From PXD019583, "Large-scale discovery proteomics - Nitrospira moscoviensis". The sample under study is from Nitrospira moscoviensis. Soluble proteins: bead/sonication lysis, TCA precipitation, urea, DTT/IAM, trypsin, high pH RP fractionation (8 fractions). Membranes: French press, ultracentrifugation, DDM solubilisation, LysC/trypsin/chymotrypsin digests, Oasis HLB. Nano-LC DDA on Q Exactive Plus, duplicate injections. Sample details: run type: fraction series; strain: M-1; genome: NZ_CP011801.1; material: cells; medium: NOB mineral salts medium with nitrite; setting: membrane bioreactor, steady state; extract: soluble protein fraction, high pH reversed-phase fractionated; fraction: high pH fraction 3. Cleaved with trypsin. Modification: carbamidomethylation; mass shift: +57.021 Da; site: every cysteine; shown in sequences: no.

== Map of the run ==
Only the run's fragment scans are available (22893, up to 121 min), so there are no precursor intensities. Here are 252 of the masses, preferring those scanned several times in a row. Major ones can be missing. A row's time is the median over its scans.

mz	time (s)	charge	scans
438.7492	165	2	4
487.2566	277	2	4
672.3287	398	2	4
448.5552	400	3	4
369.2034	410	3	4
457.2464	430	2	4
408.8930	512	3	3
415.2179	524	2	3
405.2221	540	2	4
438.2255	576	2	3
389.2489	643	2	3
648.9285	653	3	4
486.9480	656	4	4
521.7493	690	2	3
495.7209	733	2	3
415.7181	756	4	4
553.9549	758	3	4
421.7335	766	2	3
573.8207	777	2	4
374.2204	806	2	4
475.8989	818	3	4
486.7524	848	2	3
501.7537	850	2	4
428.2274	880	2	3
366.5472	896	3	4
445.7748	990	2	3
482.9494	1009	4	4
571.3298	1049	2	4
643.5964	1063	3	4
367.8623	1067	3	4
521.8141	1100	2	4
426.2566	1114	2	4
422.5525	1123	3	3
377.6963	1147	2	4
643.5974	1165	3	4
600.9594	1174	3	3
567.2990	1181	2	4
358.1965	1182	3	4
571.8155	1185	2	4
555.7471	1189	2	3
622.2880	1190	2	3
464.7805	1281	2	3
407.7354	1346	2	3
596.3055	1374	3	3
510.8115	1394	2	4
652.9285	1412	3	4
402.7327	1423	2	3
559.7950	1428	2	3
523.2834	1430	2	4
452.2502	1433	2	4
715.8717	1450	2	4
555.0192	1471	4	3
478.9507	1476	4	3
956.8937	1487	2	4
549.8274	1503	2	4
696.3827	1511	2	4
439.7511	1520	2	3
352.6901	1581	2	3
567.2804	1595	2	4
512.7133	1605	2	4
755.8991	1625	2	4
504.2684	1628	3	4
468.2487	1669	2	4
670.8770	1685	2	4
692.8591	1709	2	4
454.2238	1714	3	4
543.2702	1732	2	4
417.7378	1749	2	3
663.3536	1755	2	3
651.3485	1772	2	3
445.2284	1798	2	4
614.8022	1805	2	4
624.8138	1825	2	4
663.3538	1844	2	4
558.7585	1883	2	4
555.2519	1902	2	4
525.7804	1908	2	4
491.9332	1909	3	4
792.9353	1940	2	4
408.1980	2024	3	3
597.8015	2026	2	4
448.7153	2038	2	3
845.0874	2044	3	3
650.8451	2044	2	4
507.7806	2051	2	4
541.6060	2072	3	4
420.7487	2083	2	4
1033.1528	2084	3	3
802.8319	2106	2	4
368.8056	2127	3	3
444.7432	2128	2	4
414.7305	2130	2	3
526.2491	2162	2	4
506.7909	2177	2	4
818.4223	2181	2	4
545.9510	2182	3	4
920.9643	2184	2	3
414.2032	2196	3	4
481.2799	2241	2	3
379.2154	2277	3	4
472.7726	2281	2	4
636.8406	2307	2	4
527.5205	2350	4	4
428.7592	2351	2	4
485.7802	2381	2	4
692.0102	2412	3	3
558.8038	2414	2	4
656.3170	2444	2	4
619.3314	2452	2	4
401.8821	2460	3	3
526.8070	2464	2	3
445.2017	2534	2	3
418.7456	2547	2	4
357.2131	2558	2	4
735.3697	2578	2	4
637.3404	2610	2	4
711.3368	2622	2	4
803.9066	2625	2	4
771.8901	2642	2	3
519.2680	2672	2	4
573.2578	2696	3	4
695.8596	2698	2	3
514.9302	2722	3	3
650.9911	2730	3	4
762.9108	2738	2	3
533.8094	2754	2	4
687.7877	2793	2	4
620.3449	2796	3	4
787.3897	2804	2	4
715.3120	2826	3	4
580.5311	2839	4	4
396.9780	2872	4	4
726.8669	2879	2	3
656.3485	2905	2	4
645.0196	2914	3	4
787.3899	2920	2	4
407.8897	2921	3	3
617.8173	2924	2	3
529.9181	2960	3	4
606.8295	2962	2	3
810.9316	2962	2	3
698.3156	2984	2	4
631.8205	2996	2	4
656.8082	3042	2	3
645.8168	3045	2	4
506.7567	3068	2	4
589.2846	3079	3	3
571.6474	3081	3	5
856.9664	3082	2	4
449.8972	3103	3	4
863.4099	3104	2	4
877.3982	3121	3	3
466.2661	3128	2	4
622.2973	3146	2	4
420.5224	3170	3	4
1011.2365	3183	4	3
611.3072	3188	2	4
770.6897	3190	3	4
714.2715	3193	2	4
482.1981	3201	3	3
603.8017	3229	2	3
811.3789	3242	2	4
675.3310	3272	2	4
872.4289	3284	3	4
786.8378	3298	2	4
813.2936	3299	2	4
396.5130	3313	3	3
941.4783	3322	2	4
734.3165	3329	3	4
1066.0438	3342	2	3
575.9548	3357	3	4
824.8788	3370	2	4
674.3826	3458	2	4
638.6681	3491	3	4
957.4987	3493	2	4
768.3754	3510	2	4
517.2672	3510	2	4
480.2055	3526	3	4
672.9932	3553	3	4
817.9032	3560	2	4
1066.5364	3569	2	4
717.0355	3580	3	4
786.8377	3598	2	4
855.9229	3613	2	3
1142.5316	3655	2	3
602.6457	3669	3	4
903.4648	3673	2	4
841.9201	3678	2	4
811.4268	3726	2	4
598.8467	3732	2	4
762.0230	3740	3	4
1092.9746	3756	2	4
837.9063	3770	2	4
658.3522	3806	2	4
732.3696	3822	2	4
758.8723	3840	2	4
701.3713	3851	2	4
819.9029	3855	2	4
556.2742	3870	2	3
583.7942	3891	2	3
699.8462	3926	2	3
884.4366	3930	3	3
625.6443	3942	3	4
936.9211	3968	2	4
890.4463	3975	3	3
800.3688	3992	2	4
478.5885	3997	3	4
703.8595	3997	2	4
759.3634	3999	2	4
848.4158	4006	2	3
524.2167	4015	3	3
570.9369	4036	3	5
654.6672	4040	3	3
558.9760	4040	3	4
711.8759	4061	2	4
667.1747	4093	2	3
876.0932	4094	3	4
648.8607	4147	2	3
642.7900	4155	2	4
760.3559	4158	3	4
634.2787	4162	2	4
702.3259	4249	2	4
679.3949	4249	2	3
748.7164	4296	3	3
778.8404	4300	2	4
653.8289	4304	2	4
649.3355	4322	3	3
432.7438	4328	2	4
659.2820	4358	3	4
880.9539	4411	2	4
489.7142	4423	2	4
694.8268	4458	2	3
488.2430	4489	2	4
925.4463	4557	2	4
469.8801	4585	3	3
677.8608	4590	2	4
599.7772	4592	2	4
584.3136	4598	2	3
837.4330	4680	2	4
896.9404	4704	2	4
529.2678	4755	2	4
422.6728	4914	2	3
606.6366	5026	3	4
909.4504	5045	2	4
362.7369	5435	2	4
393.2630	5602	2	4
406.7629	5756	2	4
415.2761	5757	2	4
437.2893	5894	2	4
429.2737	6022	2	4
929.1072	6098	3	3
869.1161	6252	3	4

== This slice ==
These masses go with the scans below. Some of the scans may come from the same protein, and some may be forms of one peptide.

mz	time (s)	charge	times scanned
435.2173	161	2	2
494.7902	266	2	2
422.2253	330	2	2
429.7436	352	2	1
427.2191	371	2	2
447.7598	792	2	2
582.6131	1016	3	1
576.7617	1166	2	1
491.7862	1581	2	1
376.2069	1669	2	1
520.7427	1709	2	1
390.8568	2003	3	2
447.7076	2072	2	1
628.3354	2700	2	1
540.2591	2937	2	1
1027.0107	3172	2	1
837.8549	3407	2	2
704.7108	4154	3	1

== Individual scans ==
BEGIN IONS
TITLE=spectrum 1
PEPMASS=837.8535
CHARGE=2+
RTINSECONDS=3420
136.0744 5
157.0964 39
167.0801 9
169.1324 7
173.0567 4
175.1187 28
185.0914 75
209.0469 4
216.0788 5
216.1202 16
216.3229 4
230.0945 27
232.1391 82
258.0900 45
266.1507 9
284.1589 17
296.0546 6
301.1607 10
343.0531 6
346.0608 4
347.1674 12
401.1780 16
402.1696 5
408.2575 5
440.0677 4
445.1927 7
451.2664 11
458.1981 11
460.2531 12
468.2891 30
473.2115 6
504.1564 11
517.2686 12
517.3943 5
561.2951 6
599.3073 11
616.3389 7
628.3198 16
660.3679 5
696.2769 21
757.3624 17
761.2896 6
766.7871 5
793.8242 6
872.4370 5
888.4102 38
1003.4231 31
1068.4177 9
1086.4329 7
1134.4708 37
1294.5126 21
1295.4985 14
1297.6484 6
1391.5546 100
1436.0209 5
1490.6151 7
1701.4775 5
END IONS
Leading candidate: SPVPCMDMECPPVR
Chance of being right: 0.99
Other contenders: nothing close
Source protein: Pyruvate:ferredoxin oxidoreductase alpha subunit (porA, A0A0K2G8Q9)
Annotation:
a2: 157.10
b2-H2O: 167.08
y1: 175.12
b2: 185.09
int. PC-CO: 230.09
int. PC: 258.09
b3-H2O: 266.15
b3: 284.16
y4-NH3: 451.27
y4: 468.29
int. PCMD: 504.16
y5: 628.32
y11 2+: 696.28
y6: 757.36
y7: 888.41
y8: 1003.42
y9: 1134.47
y10: 1294.51
y11: 1391.55
y12: 1490.62

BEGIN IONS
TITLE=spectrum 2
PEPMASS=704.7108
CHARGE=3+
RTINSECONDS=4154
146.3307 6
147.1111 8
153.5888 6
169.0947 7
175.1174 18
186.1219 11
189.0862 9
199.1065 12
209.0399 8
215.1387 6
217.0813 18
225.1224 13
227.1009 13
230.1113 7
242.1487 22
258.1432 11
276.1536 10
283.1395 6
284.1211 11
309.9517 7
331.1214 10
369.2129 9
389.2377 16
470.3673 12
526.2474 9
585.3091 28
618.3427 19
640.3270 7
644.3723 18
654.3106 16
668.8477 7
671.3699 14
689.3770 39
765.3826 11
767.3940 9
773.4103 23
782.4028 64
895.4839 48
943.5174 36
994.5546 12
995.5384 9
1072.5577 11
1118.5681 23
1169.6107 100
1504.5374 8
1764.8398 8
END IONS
Leading candidate: KPELDAQLVSENVATQLEK
Chance of being right: 0.90
Other contenders: nothing close
Source protein: Small ribosomal subunit protein uS3 (rpsC, A0A0K2G9M2)
Annotation:
y1: 147.11
b3-H2O 2+: 169.09
y2-H2O: 258.14
y2: 276.15
int. SEN: 331.12
y3: 389.24
int. PELDA: 526.25
y5: 618.34
int. PELDAQ: 654.31
y6-H2O: 671.37
y6: 689.38
b7-NH3: 765.38
b7: 782.40
b8: 895.48
b9: 994.55
y10: 1118.57

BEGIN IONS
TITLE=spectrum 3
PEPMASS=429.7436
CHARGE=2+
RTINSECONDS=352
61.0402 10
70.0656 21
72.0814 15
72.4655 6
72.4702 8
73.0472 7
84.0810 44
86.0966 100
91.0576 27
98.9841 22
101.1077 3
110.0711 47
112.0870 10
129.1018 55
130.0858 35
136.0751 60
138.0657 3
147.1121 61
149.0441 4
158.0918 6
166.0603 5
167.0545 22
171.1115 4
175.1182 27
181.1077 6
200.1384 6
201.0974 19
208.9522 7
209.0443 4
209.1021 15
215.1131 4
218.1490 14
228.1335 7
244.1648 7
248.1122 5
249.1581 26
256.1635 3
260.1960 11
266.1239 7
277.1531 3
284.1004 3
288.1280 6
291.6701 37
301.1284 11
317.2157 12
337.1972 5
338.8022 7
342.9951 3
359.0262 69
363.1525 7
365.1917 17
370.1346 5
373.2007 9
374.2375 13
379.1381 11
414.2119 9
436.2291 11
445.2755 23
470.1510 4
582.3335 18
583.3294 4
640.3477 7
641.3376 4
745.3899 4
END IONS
Leading candidate: LYHAGVAK
Chance of being right: 0.99
Other contenders: nothing close
Source protein: Small ribosomal subunit protein uS3 (rpsC, A0A0K2G9M2)
Annotation:
immonium V: 72.08
immonium K-NH3: 84.08
immonium L/I: 86.10
immonium K: 101.11
immonium H: 110.07
y1-H2O: 129.10
y1-NH3: 130.09
immonium Y: 136.08
y1: 147.11
int. VA: 171.11
int. HA-CO: 181.11
y2-H2O: 200.14
int. HA: 209.10
y2: 218.15
int. AGV: 228.13
a2: 249.16
int. HAG: 266.12
b2: 277.15
y6 2+: 291.67
int. YH: 301.13
y3: 317.22
int. HAGV: 365.19
y7 2+: 373.20
y4: 374.24
b3: 414.21
y5: 445.28
y6: 582.33
b6: 641.34
y7: 745.39

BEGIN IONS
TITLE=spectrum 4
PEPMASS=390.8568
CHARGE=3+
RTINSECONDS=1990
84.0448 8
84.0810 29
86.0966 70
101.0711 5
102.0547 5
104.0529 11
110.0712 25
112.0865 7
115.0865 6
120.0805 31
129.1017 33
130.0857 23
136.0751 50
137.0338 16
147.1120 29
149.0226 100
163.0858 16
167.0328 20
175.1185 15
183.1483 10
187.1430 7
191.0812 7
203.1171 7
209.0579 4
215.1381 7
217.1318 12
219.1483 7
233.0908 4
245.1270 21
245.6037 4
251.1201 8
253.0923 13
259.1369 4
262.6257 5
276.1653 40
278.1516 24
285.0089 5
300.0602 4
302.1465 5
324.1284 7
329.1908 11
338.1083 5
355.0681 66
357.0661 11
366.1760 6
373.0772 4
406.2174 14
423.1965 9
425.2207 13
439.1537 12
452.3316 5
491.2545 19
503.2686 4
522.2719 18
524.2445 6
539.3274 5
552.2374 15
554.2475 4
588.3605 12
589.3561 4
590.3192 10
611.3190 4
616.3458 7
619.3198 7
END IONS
Leading candidate: LDHGEPPFMK
Chance of being right: 0.99
Other contenders: nothing close
Source protein: Metallo-beta-lactamase domain-containing protein (NITMOv2_4524, A0A0K2GIW5)
Annotation:
immonium E-H2O: 84.04
immonium K-NH3: 84.08
immonium L/I: 86.10
immonium E: 102.05
immonium M: 104.05
immonium H: 110.07
immonium F: 120.08
y1-H2O: 129.10
y1-NH3: 130.09
y1: 147.11
y2: 278.15
int. HGE: 324.13
b3: 366.18
b4: 423.20
y3: 425.22
int. DHGE: 439.15
y4: 522.27
a5: 524.24
b5: 552.24
y5: 619.32

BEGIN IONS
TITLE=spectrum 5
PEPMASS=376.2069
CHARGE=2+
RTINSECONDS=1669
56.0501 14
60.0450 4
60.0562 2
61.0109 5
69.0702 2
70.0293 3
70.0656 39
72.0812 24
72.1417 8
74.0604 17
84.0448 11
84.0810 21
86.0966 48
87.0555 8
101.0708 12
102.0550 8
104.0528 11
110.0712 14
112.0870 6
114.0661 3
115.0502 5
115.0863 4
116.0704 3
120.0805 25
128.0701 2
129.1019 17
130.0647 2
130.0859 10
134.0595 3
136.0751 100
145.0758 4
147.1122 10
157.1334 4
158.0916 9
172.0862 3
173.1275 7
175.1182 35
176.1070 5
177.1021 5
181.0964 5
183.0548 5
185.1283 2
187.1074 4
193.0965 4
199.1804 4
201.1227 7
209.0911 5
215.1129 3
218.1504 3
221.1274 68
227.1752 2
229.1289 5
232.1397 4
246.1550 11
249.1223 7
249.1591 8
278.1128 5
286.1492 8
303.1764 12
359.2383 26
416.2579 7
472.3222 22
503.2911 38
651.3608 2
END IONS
Leading candidate: TFSLAGR
Chance of being right: 0.99
Other contenders: nothing close
Source protein: Pyruvate:ferredoxin oxidoreductase alpha subunit (porA, A0A0K2G8Q9)
Annotation:
immonium S: 60.05
a1: 74.06
immonium L/I: 86.10
immonium R-NH3: 112.09
immonium F: 120.08
y1-NH3: 158.09
y1: 175.12
y2-NH3: 215.11
a2: 221.13
y2: 232.14
b2: 249.12
y3-NH3: 286.15
y3: 303.18
y4: 416.26
y5: 503.29

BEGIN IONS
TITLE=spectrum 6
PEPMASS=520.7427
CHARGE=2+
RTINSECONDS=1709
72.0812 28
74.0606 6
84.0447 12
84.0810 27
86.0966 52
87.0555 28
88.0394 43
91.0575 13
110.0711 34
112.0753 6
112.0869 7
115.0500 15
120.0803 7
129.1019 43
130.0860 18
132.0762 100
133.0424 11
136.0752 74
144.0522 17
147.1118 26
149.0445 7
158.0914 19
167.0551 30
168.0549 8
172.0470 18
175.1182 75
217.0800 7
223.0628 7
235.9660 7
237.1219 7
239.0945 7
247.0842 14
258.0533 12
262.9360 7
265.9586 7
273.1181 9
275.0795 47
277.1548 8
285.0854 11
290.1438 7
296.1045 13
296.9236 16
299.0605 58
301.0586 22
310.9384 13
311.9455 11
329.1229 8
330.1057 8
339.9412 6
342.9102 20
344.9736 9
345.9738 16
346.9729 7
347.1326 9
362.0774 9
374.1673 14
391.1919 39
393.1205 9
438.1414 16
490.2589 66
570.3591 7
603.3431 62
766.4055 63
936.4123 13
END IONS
Leading candidate: NCYLVTDR
Chance of being right: 0.99
Other contenders: nothing close
Source protein: Metallo-beta-lactamase domain-containing protein (NITMOv2_4524, A0A0K2GIW5)
Annotation:
immonium V: 72.08
immonium T: 74.06
immonium L/I: 86.10
a1: 87.06
immonium D: 88.04
immonium R-NH3: 112.09
immonium C(cam): 133.04
immonium Y: 136.08
y1-NH3: 158.09
y1: 175.12
int. TD: 217.08
y4-NH3 2+: 237.12
a2: 247.08
b2-NH3: 258.05
y2-NH3: 273.12
b2: 275.08
int. YL: 277.15
y2: 290.14
y3-NH3: 374.17
y3: 391.19
b3: 438.14
y4: 490.26
y5: 603.34
y6: 766.41

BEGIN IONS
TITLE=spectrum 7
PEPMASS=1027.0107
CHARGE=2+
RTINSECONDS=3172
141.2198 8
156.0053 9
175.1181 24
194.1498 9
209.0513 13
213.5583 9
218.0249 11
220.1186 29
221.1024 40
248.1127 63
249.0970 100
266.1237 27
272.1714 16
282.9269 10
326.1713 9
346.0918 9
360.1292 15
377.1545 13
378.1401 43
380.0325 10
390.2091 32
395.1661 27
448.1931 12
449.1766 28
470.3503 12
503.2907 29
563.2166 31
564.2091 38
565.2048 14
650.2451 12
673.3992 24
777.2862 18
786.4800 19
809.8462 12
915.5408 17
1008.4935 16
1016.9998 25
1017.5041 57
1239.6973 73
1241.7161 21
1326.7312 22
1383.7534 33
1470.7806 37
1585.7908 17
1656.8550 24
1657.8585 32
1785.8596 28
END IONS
Leading candidate: QHEADSGSPEVQIAVLTNR selected as M+2
Chance of being right: 0.99
Other contenders: nothing close
Source protein: Small ribosomal subunit protein uS15 (rpsO, A0A0K2GIR7)
Annotation:
y1: 175.12
b2-H2O: 248.11
b2-NH3: 249.10
b2: 266.12
int. PEV: 326.17
b3-H2O: 377.15
b3-NH3: 378.14
y3: 390.21
b3: 395.17
b4-H2O: 448.19
b4-NH3: 449.18
y4: 503.29
b5-H2O: 563.22
b5-NH3: 564.21
b6-H2O: 650.25
y6: 673.40
y7: 786.48
precursor-H2O 2+: 1017.00
precursor-NH3 2+: 1017.50
y11: 1239.70
y12: 1326.73
y13: 1383.75
y14: 1470.78
y16: 1656.86
y16 M+1: 1657.86

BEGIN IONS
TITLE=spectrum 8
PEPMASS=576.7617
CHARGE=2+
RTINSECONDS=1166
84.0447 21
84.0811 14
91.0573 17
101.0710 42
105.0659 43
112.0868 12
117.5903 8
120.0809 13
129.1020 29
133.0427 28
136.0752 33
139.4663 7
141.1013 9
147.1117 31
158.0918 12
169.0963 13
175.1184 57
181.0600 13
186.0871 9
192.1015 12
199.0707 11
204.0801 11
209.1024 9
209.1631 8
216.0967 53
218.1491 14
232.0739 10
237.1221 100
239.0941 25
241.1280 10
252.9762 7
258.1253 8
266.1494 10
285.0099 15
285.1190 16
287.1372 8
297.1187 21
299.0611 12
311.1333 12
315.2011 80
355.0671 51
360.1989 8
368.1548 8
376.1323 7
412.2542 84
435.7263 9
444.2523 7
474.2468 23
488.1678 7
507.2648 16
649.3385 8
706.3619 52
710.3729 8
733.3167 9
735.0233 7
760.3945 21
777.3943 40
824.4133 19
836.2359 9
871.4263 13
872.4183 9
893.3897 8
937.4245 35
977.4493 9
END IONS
Leading candidate: SQCAGAAFGGAR
Chance of being right: 0.99
Other contenders: nothing close
Source protein: Pyruvate:ferredoxin oxidoreductase alpha subunit (porA, A0A0K2G8Q9)
Annotation:
immonium Q-NH3: 84.04
immonium Q: 101.07
immonium R-NH3: 112.09
immonium F: 120.08
immonium C(cam): 133.04
y1-NH3: 158.09
y1: 175.12
int. GGA: 186.09
b2-NH3: 199.07
b2: 216.10
y4: 360.20
b3: 376.13
y5: 507.26
y7: 649.34
y8: 706.36
y9: 777.39
y10: 937.42

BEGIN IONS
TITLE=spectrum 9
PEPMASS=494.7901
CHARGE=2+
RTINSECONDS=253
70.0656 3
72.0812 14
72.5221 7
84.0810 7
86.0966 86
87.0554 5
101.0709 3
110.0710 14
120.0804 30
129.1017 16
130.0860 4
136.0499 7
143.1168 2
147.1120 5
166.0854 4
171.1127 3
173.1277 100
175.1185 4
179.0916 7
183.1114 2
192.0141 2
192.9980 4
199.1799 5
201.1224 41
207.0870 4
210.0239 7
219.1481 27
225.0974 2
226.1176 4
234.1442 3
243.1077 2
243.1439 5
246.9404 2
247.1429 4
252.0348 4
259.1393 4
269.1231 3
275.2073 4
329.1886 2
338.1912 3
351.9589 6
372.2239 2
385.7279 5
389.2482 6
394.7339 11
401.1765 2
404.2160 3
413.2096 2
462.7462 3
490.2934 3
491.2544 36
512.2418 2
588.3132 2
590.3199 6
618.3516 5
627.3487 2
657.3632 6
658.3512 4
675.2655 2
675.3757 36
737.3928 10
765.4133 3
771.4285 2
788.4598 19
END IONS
Leading candidate: SLIGTQNKK
Chance of being right: 0.99
Other contenders: nothing close
Source protein: Pyruvate:ferredoxin oxidoreductase alpha subunit (porA, A0A0K2G8Q9)
Annotation:
immonium K-NH3: 84.08
immonium L/I: 86.10
immonium N: 87.06
immonium Q: 101.07
y1-H2O: 129.10
y1-NH3: 130.09
int. IG-CO: 143.12
y1: 147.11
int. IG: 171.11
a2: 173.13
b2-H2O: 183.11
b2: 201.12
int. QN: 243.11
int. NK: 243.14
y2: 275.21
y6-H2O 2+: 329.19
y6 2+: 338.19
y3-NH3: 372.22
y7-H2O 2+: 385.73
y3: 389.25
y7 2+: 394.73
int. GTQN: 401.18
y5: 618.35
y6-H2O: 657.36
y6-NH3: 658.35
y6: 675.38
y7-NH3: 771.43
y7: 788.46

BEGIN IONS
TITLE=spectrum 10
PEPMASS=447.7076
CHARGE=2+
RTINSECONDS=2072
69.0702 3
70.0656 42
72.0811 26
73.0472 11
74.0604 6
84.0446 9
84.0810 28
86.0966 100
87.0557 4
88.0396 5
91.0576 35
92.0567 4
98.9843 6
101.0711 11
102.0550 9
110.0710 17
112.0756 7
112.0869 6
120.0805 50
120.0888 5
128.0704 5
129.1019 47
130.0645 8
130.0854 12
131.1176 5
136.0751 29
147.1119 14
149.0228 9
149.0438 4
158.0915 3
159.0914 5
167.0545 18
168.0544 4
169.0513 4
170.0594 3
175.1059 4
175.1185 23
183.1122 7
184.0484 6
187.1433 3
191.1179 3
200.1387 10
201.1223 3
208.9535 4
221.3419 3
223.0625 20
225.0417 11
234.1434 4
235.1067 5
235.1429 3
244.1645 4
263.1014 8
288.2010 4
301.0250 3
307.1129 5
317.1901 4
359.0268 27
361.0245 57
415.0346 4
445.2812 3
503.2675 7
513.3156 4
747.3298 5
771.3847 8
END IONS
Leading candidate: FDEWAAR
Chance of being right: 0.90
Other contenders: nothing close
Source protein: Protein nucleotidyltransferase YdiU (ydiU, A0A0K2GK34)
Annotation:
immonium E-H2O: 84.04
immonium D: 88.04
immonium E: 102.06
immonium R-NH3: 112.09
immonium F: 120.08
y1-NH3: 158.09
immonium W: 159.09
y1: 175.12
a2: 235.11
b2: 263.10
y3: 317.19
y4: 503.27
y6: 747.33

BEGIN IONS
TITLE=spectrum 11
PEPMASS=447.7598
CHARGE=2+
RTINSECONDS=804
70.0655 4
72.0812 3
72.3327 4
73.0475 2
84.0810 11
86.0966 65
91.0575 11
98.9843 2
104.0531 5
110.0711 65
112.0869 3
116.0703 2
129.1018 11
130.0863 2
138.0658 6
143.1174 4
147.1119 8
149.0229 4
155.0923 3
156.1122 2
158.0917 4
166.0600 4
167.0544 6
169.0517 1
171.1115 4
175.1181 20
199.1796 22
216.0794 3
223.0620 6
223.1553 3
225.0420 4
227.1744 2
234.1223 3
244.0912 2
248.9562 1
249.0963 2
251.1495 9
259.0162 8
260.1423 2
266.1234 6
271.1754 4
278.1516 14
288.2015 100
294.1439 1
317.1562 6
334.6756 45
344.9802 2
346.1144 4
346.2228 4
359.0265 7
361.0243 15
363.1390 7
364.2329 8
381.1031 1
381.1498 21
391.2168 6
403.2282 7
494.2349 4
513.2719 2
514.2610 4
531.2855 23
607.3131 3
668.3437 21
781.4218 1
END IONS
Leading candidate: LLHQDIR
Chance of being right: 0.99
Other contenders: nothing close
Source protein: Small ribosomal subunit protein uS3 (rpsC, A0A0K2G9M2)
Annotation:
immonium L/I: 86.10
immonium H: 110.07
immonium R-NH3: 112.09
y1-NH3: 158.09
y1: 175.12
a2: 199.18
int. LH-CO: 223.16
b2: 227.17
int. QD: 244.09
int. LH: 251.15
int. HQ: 266.12
y2-NH3: 271.18
y2: 288.20
y5 2+: 334.68
b3-H2O: 346.22
b3: 364.23
int. HQD: 381.15
y6 2+: 391.22
y3: 403.23
int. LHQD: 494.23
y4-H2O: 513.27
y4-NH3: 514.26
y4: 531.29
b5: 607.31
y5: 668.34
y6: 781.42

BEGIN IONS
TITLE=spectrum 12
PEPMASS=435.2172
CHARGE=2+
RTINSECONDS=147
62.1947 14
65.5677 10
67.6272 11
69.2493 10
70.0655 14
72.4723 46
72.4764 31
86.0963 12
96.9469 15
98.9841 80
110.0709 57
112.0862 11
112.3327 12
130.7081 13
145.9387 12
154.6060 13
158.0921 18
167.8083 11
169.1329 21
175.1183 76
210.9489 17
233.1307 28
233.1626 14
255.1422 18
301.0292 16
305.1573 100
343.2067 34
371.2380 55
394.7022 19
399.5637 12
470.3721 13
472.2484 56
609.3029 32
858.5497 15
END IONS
Leading candidate: M[Oxidation]LHEAPR
Chance of being right: 0.99
Other contenders: nothing close
Source protein: Pyruvate:ferredoxin oxidoreductase alpha subunit (porA, A0A0K2G8Q9)
Annotation:
immonium P: 70.07
immonium L/I: 86.10
immonium H: 110.07
immonium R-NH3: 112.09
y1-NH3: 158.09
y1: 175.12
a2: 233.13
y2-NH3: 255.14
y5 2+: 305.16
y3: 343.21
y4: 472.25
y5: 609.30

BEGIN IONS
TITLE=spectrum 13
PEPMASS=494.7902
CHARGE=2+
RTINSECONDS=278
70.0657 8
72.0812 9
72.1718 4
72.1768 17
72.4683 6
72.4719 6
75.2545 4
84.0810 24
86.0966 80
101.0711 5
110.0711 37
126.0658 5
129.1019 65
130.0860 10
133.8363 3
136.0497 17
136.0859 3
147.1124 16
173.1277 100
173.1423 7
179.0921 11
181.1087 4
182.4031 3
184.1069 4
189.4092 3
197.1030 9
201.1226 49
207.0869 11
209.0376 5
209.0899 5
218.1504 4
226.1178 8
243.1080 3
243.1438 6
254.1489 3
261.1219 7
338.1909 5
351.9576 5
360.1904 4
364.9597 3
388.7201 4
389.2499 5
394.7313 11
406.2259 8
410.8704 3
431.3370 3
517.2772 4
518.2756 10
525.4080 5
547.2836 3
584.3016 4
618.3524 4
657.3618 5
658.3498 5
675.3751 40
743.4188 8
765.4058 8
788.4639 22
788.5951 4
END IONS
The same precursor as scan 9 and at about the same time. The peaks in common include that scan's b2, y1, y3, y5, y6, y6 2+, y7 and y7 2+.
Leading candidate: SLIGTQNKK
Chance of being right: 0.99
Other contenders: nothing close
Source protein: Pyruvate:ferredoxin oxidoreductase alpha subunit (porA, A0A0K2G8Q9)
Annotation:
immonium K-NH3: 84.08
immonium L/I: 86.10
immonium Q: 101.07
y1-H2O: 129.10
y1-NH3: 130.09
y1: 147.11
a2: 173.13
b2: 201.12
int. QN: 243.11
int. NK: 243.14
y6 2+: 338.19
y3: 389.25
y7 2+: 394.73
y5: 618.35
y6-H2O: 657.36
y6-NH3: 658.35
y6: 675.38
y7: 788.46

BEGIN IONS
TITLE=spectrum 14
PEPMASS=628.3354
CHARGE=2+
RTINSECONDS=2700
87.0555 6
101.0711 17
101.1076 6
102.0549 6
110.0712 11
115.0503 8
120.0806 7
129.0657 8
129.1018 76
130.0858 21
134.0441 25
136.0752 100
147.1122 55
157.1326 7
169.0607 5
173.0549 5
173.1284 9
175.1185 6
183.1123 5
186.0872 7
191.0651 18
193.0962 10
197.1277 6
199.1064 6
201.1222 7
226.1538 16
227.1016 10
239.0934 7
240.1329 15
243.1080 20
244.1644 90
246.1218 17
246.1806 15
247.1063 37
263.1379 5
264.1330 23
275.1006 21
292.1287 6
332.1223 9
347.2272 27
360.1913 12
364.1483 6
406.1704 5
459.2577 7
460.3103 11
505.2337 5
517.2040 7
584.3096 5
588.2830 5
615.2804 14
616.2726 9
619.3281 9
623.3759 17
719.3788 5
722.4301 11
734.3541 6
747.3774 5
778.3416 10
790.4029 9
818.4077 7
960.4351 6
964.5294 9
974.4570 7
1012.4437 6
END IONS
Leading candidate: QYGGQVYITVK
Chance of being right: 0.99
Other contenders: nothing close
Source protein: Small ribosomal subunit protein uS3 (rpsC, A0A0K2G9M2)
Annotation:
int. GG-CO: 87.06
a1: 101.07
immonium K: 101.11
int. GG: 115.05
y1-H2O: 129.10
y1-NH3: 130.09
immonium Y: 136.08
y1: 147.11
int. TV-CO: 173.13
int. TV-H2O: 183.11
int. GQ: 186.09
int. TV: 201.12
int. GGQ: 243.11
y2: 246.18
int. VY: 263.14
a2: 264.13
b2-NH3: 275.10
b2: 292.13
b3-NH3: 332.12
y3: 347.23
b4: 406.17
y4: 460.31
b5-NH3: 517.20
b6-H2O: 615.28
b6-NH3: 616.27
precursor-H2O 2+: 619.33
y5: 623.38
b7-H2O: 778.34

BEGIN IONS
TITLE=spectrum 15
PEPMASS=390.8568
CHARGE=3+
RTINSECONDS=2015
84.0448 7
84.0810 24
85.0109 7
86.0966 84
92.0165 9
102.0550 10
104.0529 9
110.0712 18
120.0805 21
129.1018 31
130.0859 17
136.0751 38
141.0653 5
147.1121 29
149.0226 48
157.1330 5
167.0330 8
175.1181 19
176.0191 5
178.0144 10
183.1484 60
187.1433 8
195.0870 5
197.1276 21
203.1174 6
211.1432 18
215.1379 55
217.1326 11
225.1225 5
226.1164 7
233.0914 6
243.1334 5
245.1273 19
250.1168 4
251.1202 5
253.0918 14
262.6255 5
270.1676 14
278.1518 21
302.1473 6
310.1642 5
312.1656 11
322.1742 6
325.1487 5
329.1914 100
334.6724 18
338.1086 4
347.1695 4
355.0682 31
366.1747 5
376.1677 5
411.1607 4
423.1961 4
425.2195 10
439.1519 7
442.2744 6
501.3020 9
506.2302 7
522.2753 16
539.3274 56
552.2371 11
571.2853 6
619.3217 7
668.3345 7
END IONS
The same precursor as scan 4 and at about the same time. Shared peaks include scan 4's b3, b4, b5, y1, y2, y3, y4 and y5.
Leading candidate: LDHGEPPFMK
Chance of being right: 0.99
Other contenders: nothing close
Source protein: Metallo-beta-lactamase domain-containing protein (NITMOv2_4524, A0A0K2GIW5)
Annotation:
immonium E-H2O: 84.04
immonium K-NH3: 84.08
immonium L/I: 86.10
immonium E: 102.06
immonium M: 104.05
immonium H: 110.07
immonium F: 120.08
y1-H2O: 129.10
y1-NH3: 130.09
y1: 147.11
y2: 278.15
y5 2+: 310.16
b6 2+: 325.15
b3: 366.17
int. PFM: 376.17
b4: 423.20
y3: 425.22
int. DHGE: 439.15
y4: 522.28
b5: 552.24
y5: 619.32

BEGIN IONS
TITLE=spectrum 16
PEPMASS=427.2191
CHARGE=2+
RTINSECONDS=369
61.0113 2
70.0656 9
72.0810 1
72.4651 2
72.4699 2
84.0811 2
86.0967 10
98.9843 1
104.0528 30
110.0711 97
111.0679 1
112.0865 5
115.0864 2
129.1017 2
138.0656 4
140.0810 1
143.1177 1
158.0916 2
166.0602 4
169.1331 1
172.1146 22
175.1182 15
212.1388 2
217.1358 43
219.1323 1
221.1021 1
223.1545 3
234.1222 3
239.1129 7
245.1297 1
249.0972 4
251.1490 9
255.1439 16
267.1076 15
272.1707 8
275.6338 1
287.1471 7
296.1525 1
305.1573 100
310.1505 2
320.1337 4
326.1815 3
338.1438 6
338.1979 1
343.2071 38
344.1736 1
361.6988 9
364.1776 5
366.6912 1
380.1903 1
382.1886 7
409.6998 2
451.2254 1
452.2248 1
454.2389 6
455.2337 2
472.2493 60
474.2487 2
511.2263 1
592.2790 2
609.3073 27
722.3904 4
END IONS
Relative to scan 12, the neutral mass is about 16.00 Da lighter. The peaks in common include that scan's y1, y3, y4, y5 and y5 2+.
Leading candidate: MLHEAPR
Chance of being right: 0.99
Other contenders: nothing close
Source protein: Pyruvate:ferredoxin oxidoreductase alpha subunit (porA, A0A0K2G8Q9)
Annotation:
immonium P: 70.07
immonium L/I: 86.10
immonium M: 104.05
immonium H: 110.07
immonium R-NH3: 112.09
y1-NH3: 158.09
y1: 175.12
a2: 217.14
int. LH-CO: 223.15
int. HE-CO: 239.11
b2: 245.13
int. HE-H2O: 249.10
int. LH: 251.15
y2-NH3: 255.14
int. HE: 267.11
y2: 272.17
y5-H2O 2+: 296.15
y5 2+: 305.16
int. HEA-H2O: 320.13
y3-NH3: 326.18
int. HEA: 338.14
y3: 343.21
y6 2+: 361.70
b3-H2O: 364.18
int. LHE: 380.19
b3: 382.19
int. LHEA: 451.23
y4-H2O: 454.24
y4: 472.25
b4: 511.23
y5-NH3: 592.28
y5: 609.31
y6: 722.39

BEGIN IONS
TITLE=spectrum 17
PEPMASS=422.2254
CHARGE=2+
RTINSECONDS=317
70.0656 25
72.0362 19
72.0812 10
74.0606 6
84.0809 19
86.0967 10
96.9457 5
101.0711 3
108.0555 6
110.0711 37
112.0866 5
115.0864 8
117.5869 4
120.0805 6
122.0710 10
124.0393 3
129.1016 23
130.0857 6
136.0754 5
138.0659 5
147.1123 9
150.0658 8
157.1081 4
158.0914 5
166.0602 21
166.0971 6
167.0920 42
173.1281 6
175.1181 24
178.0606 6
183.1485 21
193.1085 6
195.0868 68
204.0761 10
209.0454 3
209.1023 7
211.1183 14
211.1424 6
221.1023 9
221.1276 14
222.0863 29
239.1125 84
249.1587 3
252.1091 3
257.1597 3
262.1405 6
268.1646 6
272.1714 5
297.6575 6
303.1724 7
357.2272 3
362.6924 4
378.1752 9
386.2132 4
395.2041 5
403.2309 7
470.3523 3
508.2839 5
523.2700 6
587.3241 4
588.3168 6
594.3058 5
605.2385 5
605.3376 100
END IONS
Leading candidate: THPIGYR
Chance of being right: 0.95
Other contenders: nothing close
Source protein: Small ribosomal subunit protein uS3 (rpsC, A0A0K2G9M2)
Annotation:
immonium P: 70.07
a1: 74.06
immonium L/I: 86.10
immonium H: 110.07
immonium R-NH3: 112.09
immonium Y: 136.08
y1-H2O: 157.11
y1-NH3: 158.09
y1: 175.12
int. PI-CO: 183.15
a2: 211.12
int. PI: 211.14
b2-H2O: 221.10
b2: 239.11
int. PIG: 268.16
y5 2+: 303.17
y3-NH3: 378.18
y3: 395.20
y4: 508.28
y5-NH3: 588.32
y5: 605.34

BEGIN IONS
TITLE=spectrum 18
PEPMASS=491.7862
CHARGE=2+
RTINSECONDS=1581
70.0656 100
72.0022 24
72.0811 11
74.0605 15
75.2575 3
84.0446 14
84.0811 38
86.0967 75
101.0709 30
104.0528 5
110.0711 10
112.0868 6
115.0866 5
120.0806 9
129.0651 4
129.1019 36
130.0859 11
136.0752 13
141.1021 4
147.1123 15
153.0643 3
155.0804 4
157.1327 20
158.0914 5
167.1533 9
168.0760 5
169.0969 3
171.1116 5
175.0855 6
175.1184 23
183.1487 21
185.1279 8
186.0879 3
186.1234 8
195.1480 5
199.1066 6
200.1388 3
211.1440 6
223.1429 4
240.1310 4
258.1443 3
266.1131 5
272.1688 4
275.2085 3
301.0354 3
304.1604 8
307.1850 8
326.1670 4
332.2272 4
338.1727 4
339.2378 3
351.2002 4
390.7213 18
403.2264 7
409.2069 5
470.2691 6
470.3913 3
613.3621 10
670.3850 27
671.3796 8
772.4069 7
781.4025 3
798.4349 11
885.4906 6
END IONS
Leading candidate: LAQGPLVER
Chance of being right: 0.99
Other contenders: nothing close
Source protein: Putative UDP-4-amino-4-deoxy-L-arabinose--oxoglutarate aminotransferase (NITMOv2_1810, A0A0K2GBA3)
Annotation:
immonium P: 70.07
immonium V: 72.08
immonium E-H2O: 84.04
immonium L/I: 86.10
immonium Q: 101.07
immonium R-NH3: 112.09
int. GP: 155.08
a2: 157.13
y1-NH3: 158.09
y1: 175.12
int. PL-CO: 183.15
b2: 185.13
int. QG: 186.09
int. PL: 211.14
y2: 304.16
y5 2+: 307.19
y7-H2O 2+: 390.72
y3: 403.23
y5: 613.36
y6: 670.39
y7: 798.43

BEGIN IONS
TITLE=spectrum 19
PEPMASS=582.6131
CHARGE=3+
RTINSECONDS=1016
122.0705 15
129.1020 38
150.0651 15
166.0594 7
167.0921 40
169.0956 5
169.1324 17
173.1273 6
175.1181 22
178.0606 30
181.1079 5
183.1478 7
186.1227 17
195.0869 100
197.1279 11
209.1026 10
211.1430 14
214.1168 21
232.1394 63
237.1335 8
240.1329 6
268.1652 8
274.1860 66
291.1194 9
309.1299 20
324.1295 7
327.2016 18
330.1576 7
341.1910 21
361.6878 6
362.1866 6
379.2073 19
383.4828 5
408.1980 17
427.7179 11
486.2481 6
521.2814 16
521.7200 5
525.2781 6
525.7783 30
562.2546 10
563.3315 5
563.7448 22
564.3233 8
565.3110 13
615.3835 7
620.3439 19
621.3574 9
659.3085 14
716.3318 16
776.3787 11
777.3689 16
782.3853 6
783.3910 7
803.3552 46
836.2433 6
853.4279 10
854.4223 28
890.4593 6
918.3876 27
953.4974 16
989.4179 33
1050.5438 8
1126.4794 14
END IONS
Leading candidate: GHNVLVHADSGPTNDGR
Chance of being right: 0.99
Other contenders: nothing close
Source protein: Metallo-beta-lactamase domain-containing protein (NITMOv2_4524, A0A0K2GIW5)
Annotation:
a2: 167.09
y1: 175.12
int. HA-CO: 181.11
int. NV-CO: 186.12
b2: 195.09
int. HA: 209.10
int. NV: 214.12
y2: 232.14
int. VH: 237.13
b3-H2O: 291.12
b3: 309.13
int. HAD: 324.13
int. NVL: 327.20
y6 2+: 330.16
b7 2+: 379.21
b4: 408.20
b5: 521.28
y5: 562.25
y11 2+: 563.74
b6: 620.34
y6: 659.31
y7: 716.33
y15 2+: 776.38
y8: 803.36
y9: 918.39
y10: 989.42
y11: 1126.48

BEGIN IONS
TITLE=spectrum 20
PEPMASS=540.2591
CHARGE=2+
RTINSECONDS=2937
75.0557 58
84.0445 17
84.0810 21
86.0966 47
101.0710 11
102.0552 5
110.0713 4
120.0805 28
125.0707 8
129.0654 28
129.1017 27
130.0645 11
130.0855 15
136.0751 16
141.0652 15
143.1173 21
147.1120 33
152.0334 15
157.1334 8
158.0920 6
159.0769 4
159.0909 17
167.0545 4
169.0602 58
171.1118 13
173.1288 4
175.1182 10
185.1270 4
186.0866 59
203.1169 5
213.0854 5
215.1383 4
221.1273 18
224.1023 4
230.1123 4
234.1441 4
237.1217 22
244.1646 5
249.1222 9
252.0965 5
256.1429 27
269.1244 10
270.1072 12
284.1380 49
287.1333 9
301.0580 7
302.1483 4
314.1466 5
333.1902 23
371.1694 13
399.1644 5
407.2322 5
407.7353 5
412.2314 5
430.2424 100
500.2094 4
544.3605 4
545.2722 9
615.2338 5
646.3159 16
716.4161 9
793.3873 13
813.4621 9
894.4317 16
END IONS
Leading candidate: GQTFTDPWK
Chance of being right: 0.99
Other contenders: nothing close
Source protein: Pyruvate:ferredoxin oxidoreductase alpha subunit (porA, A0A0K2G8Q9)
Annotation:
immonium Q-NH3: 84.04
immonium K-NH3: 84.08
immonium Q: 101.07
immonium F: 120.08
y1-H2O: 129.10
y1-NH3: 130.09
y1: 147.11
a2: 158.09
immonium W: 159.09
b2-NH3: 169.06
b2: 186.09
int. DP: 213.09
int. TF-CO: 221.13
int. QT: 230.11
int. TF: 249.12
int. PW-CO: 256.14
b3-H2O: 269.12
b3-NH3: 270.11
int. PW: 284.14
b3: 287.13
y2: 333.19
int. DPW: 399.16
y3-H2O: 412.23
y3: 430.24
int. TDPW: 500.21
y4: 545.27
y5: 646.32
y6: 793.39
y7: 894.43

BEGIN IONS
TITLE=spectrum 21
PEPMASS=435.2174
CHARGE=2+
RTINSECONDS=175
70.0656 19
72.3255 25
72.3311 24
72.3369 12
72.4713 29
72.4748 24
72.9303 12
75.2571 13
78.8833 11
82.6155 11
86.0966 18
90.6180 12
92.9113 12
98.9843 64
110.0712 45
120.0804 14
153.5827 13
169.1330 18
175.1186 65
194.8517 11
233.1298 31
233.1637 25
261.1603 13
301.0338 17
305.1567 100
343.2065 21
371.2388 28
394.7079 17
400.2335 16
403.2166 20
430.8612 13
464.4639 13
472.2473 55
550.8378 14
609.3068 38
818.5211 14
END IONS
The same precursor as scan 12 and at about the same time. Recurring here: that scan's y1, y3, y4, y5 and y5 2+.
Leading candidate: M[Oxidation]LHEAPR
Chance of being right: 0.98
Other contenders: nothing close
Source protein: Pyruvate:ferredoxin oxidoreductase alpha subunit (porA, A0A0K2G8Q9)
Annotation:
immonium P: 70.07
immonium L/I: 86.10
immonium H: 110.07
y1: 175.12
a2: 233.13
y5 2+: 305.16
y3: 343.21
precursor-CH4SO 2+: 403.22
y4: 472.25
y5: 609.31

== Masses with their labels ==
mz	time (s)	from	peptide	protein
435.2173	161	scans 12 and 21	M[Oxidation]LHEAPR	porA
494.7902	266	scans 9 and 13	SLIGTQNKK	porA
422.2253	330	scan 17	THPIGYR	rpsC
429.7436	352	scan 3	LYHAGVAK	rpsC
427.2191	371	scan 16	MLHEAPR	porA
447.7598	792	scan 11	LLHQDIR	rpsC
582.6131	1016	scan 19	GHNVLVHADSGPTNDGR	Metallo-beta-lactamase domain-containing protein (A0A0K2GIW5)
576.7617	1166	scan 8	SQCAGAAFGGAR	porA
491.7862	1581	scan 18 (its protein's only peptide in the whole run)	LAQGPLVER	Putative UDP-4-amino-4-deoxy-L-arabinose--oxoglutarate aminotransferase (A0A0K2GBA3) (rests on one peptide)
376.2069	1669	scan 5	TFSLAGR	porA
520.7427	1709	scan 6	NCYLVTDR	Metallo-beta-lactamase domain-containing protein (A0A0K2GIW5)
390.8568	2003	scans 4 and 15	LDHGEPPFMK	Metallo-beta-lactamase domain-containing protein (A0A0K2GIW5)
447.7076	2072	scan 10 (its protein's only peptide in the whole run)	FDEWAAR	ydiU (rests on one peptide)
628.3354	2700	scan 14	QYGGQVYITVK	rpsC
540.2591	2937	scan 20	GQTFTDPWK	porA
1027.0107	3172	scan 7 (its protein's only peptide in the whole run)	QHEADSGSPEVQIAVLTNR selected as M+2	rpsO (rests on one peptide)
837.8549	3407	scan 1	SPVPCMDMECPPVR	porA
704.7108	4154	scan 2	KPELDAQLVSENVATQLEK	rpsC

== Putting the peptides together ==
- Scans 1, 5, 8, 9, 12, 13, 16, 20 and 21: 6 peptides of Pyruvate:ferredoxin oxidoreductase alpha subunit (porA, A0A0K2G8Q9). These scans cover residues 6-30, 91-102, 223-236 and 395-401 of its 403 residues.
- Scans 2, 3, 11, 14 and 17: 5 peptides of Small ribosomal subunit protein uS3 (rpsC, A0A0K2G9M2). These scans cover residues 5-11, 31-37, 46-53, 93-103 and 107-125 of its 223 residues.
- Scans 4, 6, 15 and 19: 3 peptides of Metallo-beta-lactamase domain-containing protein (NITMOv2_4524, A0A0K2GIW5). These scans cover residues 347-371 and 528-537 of its 542 residues.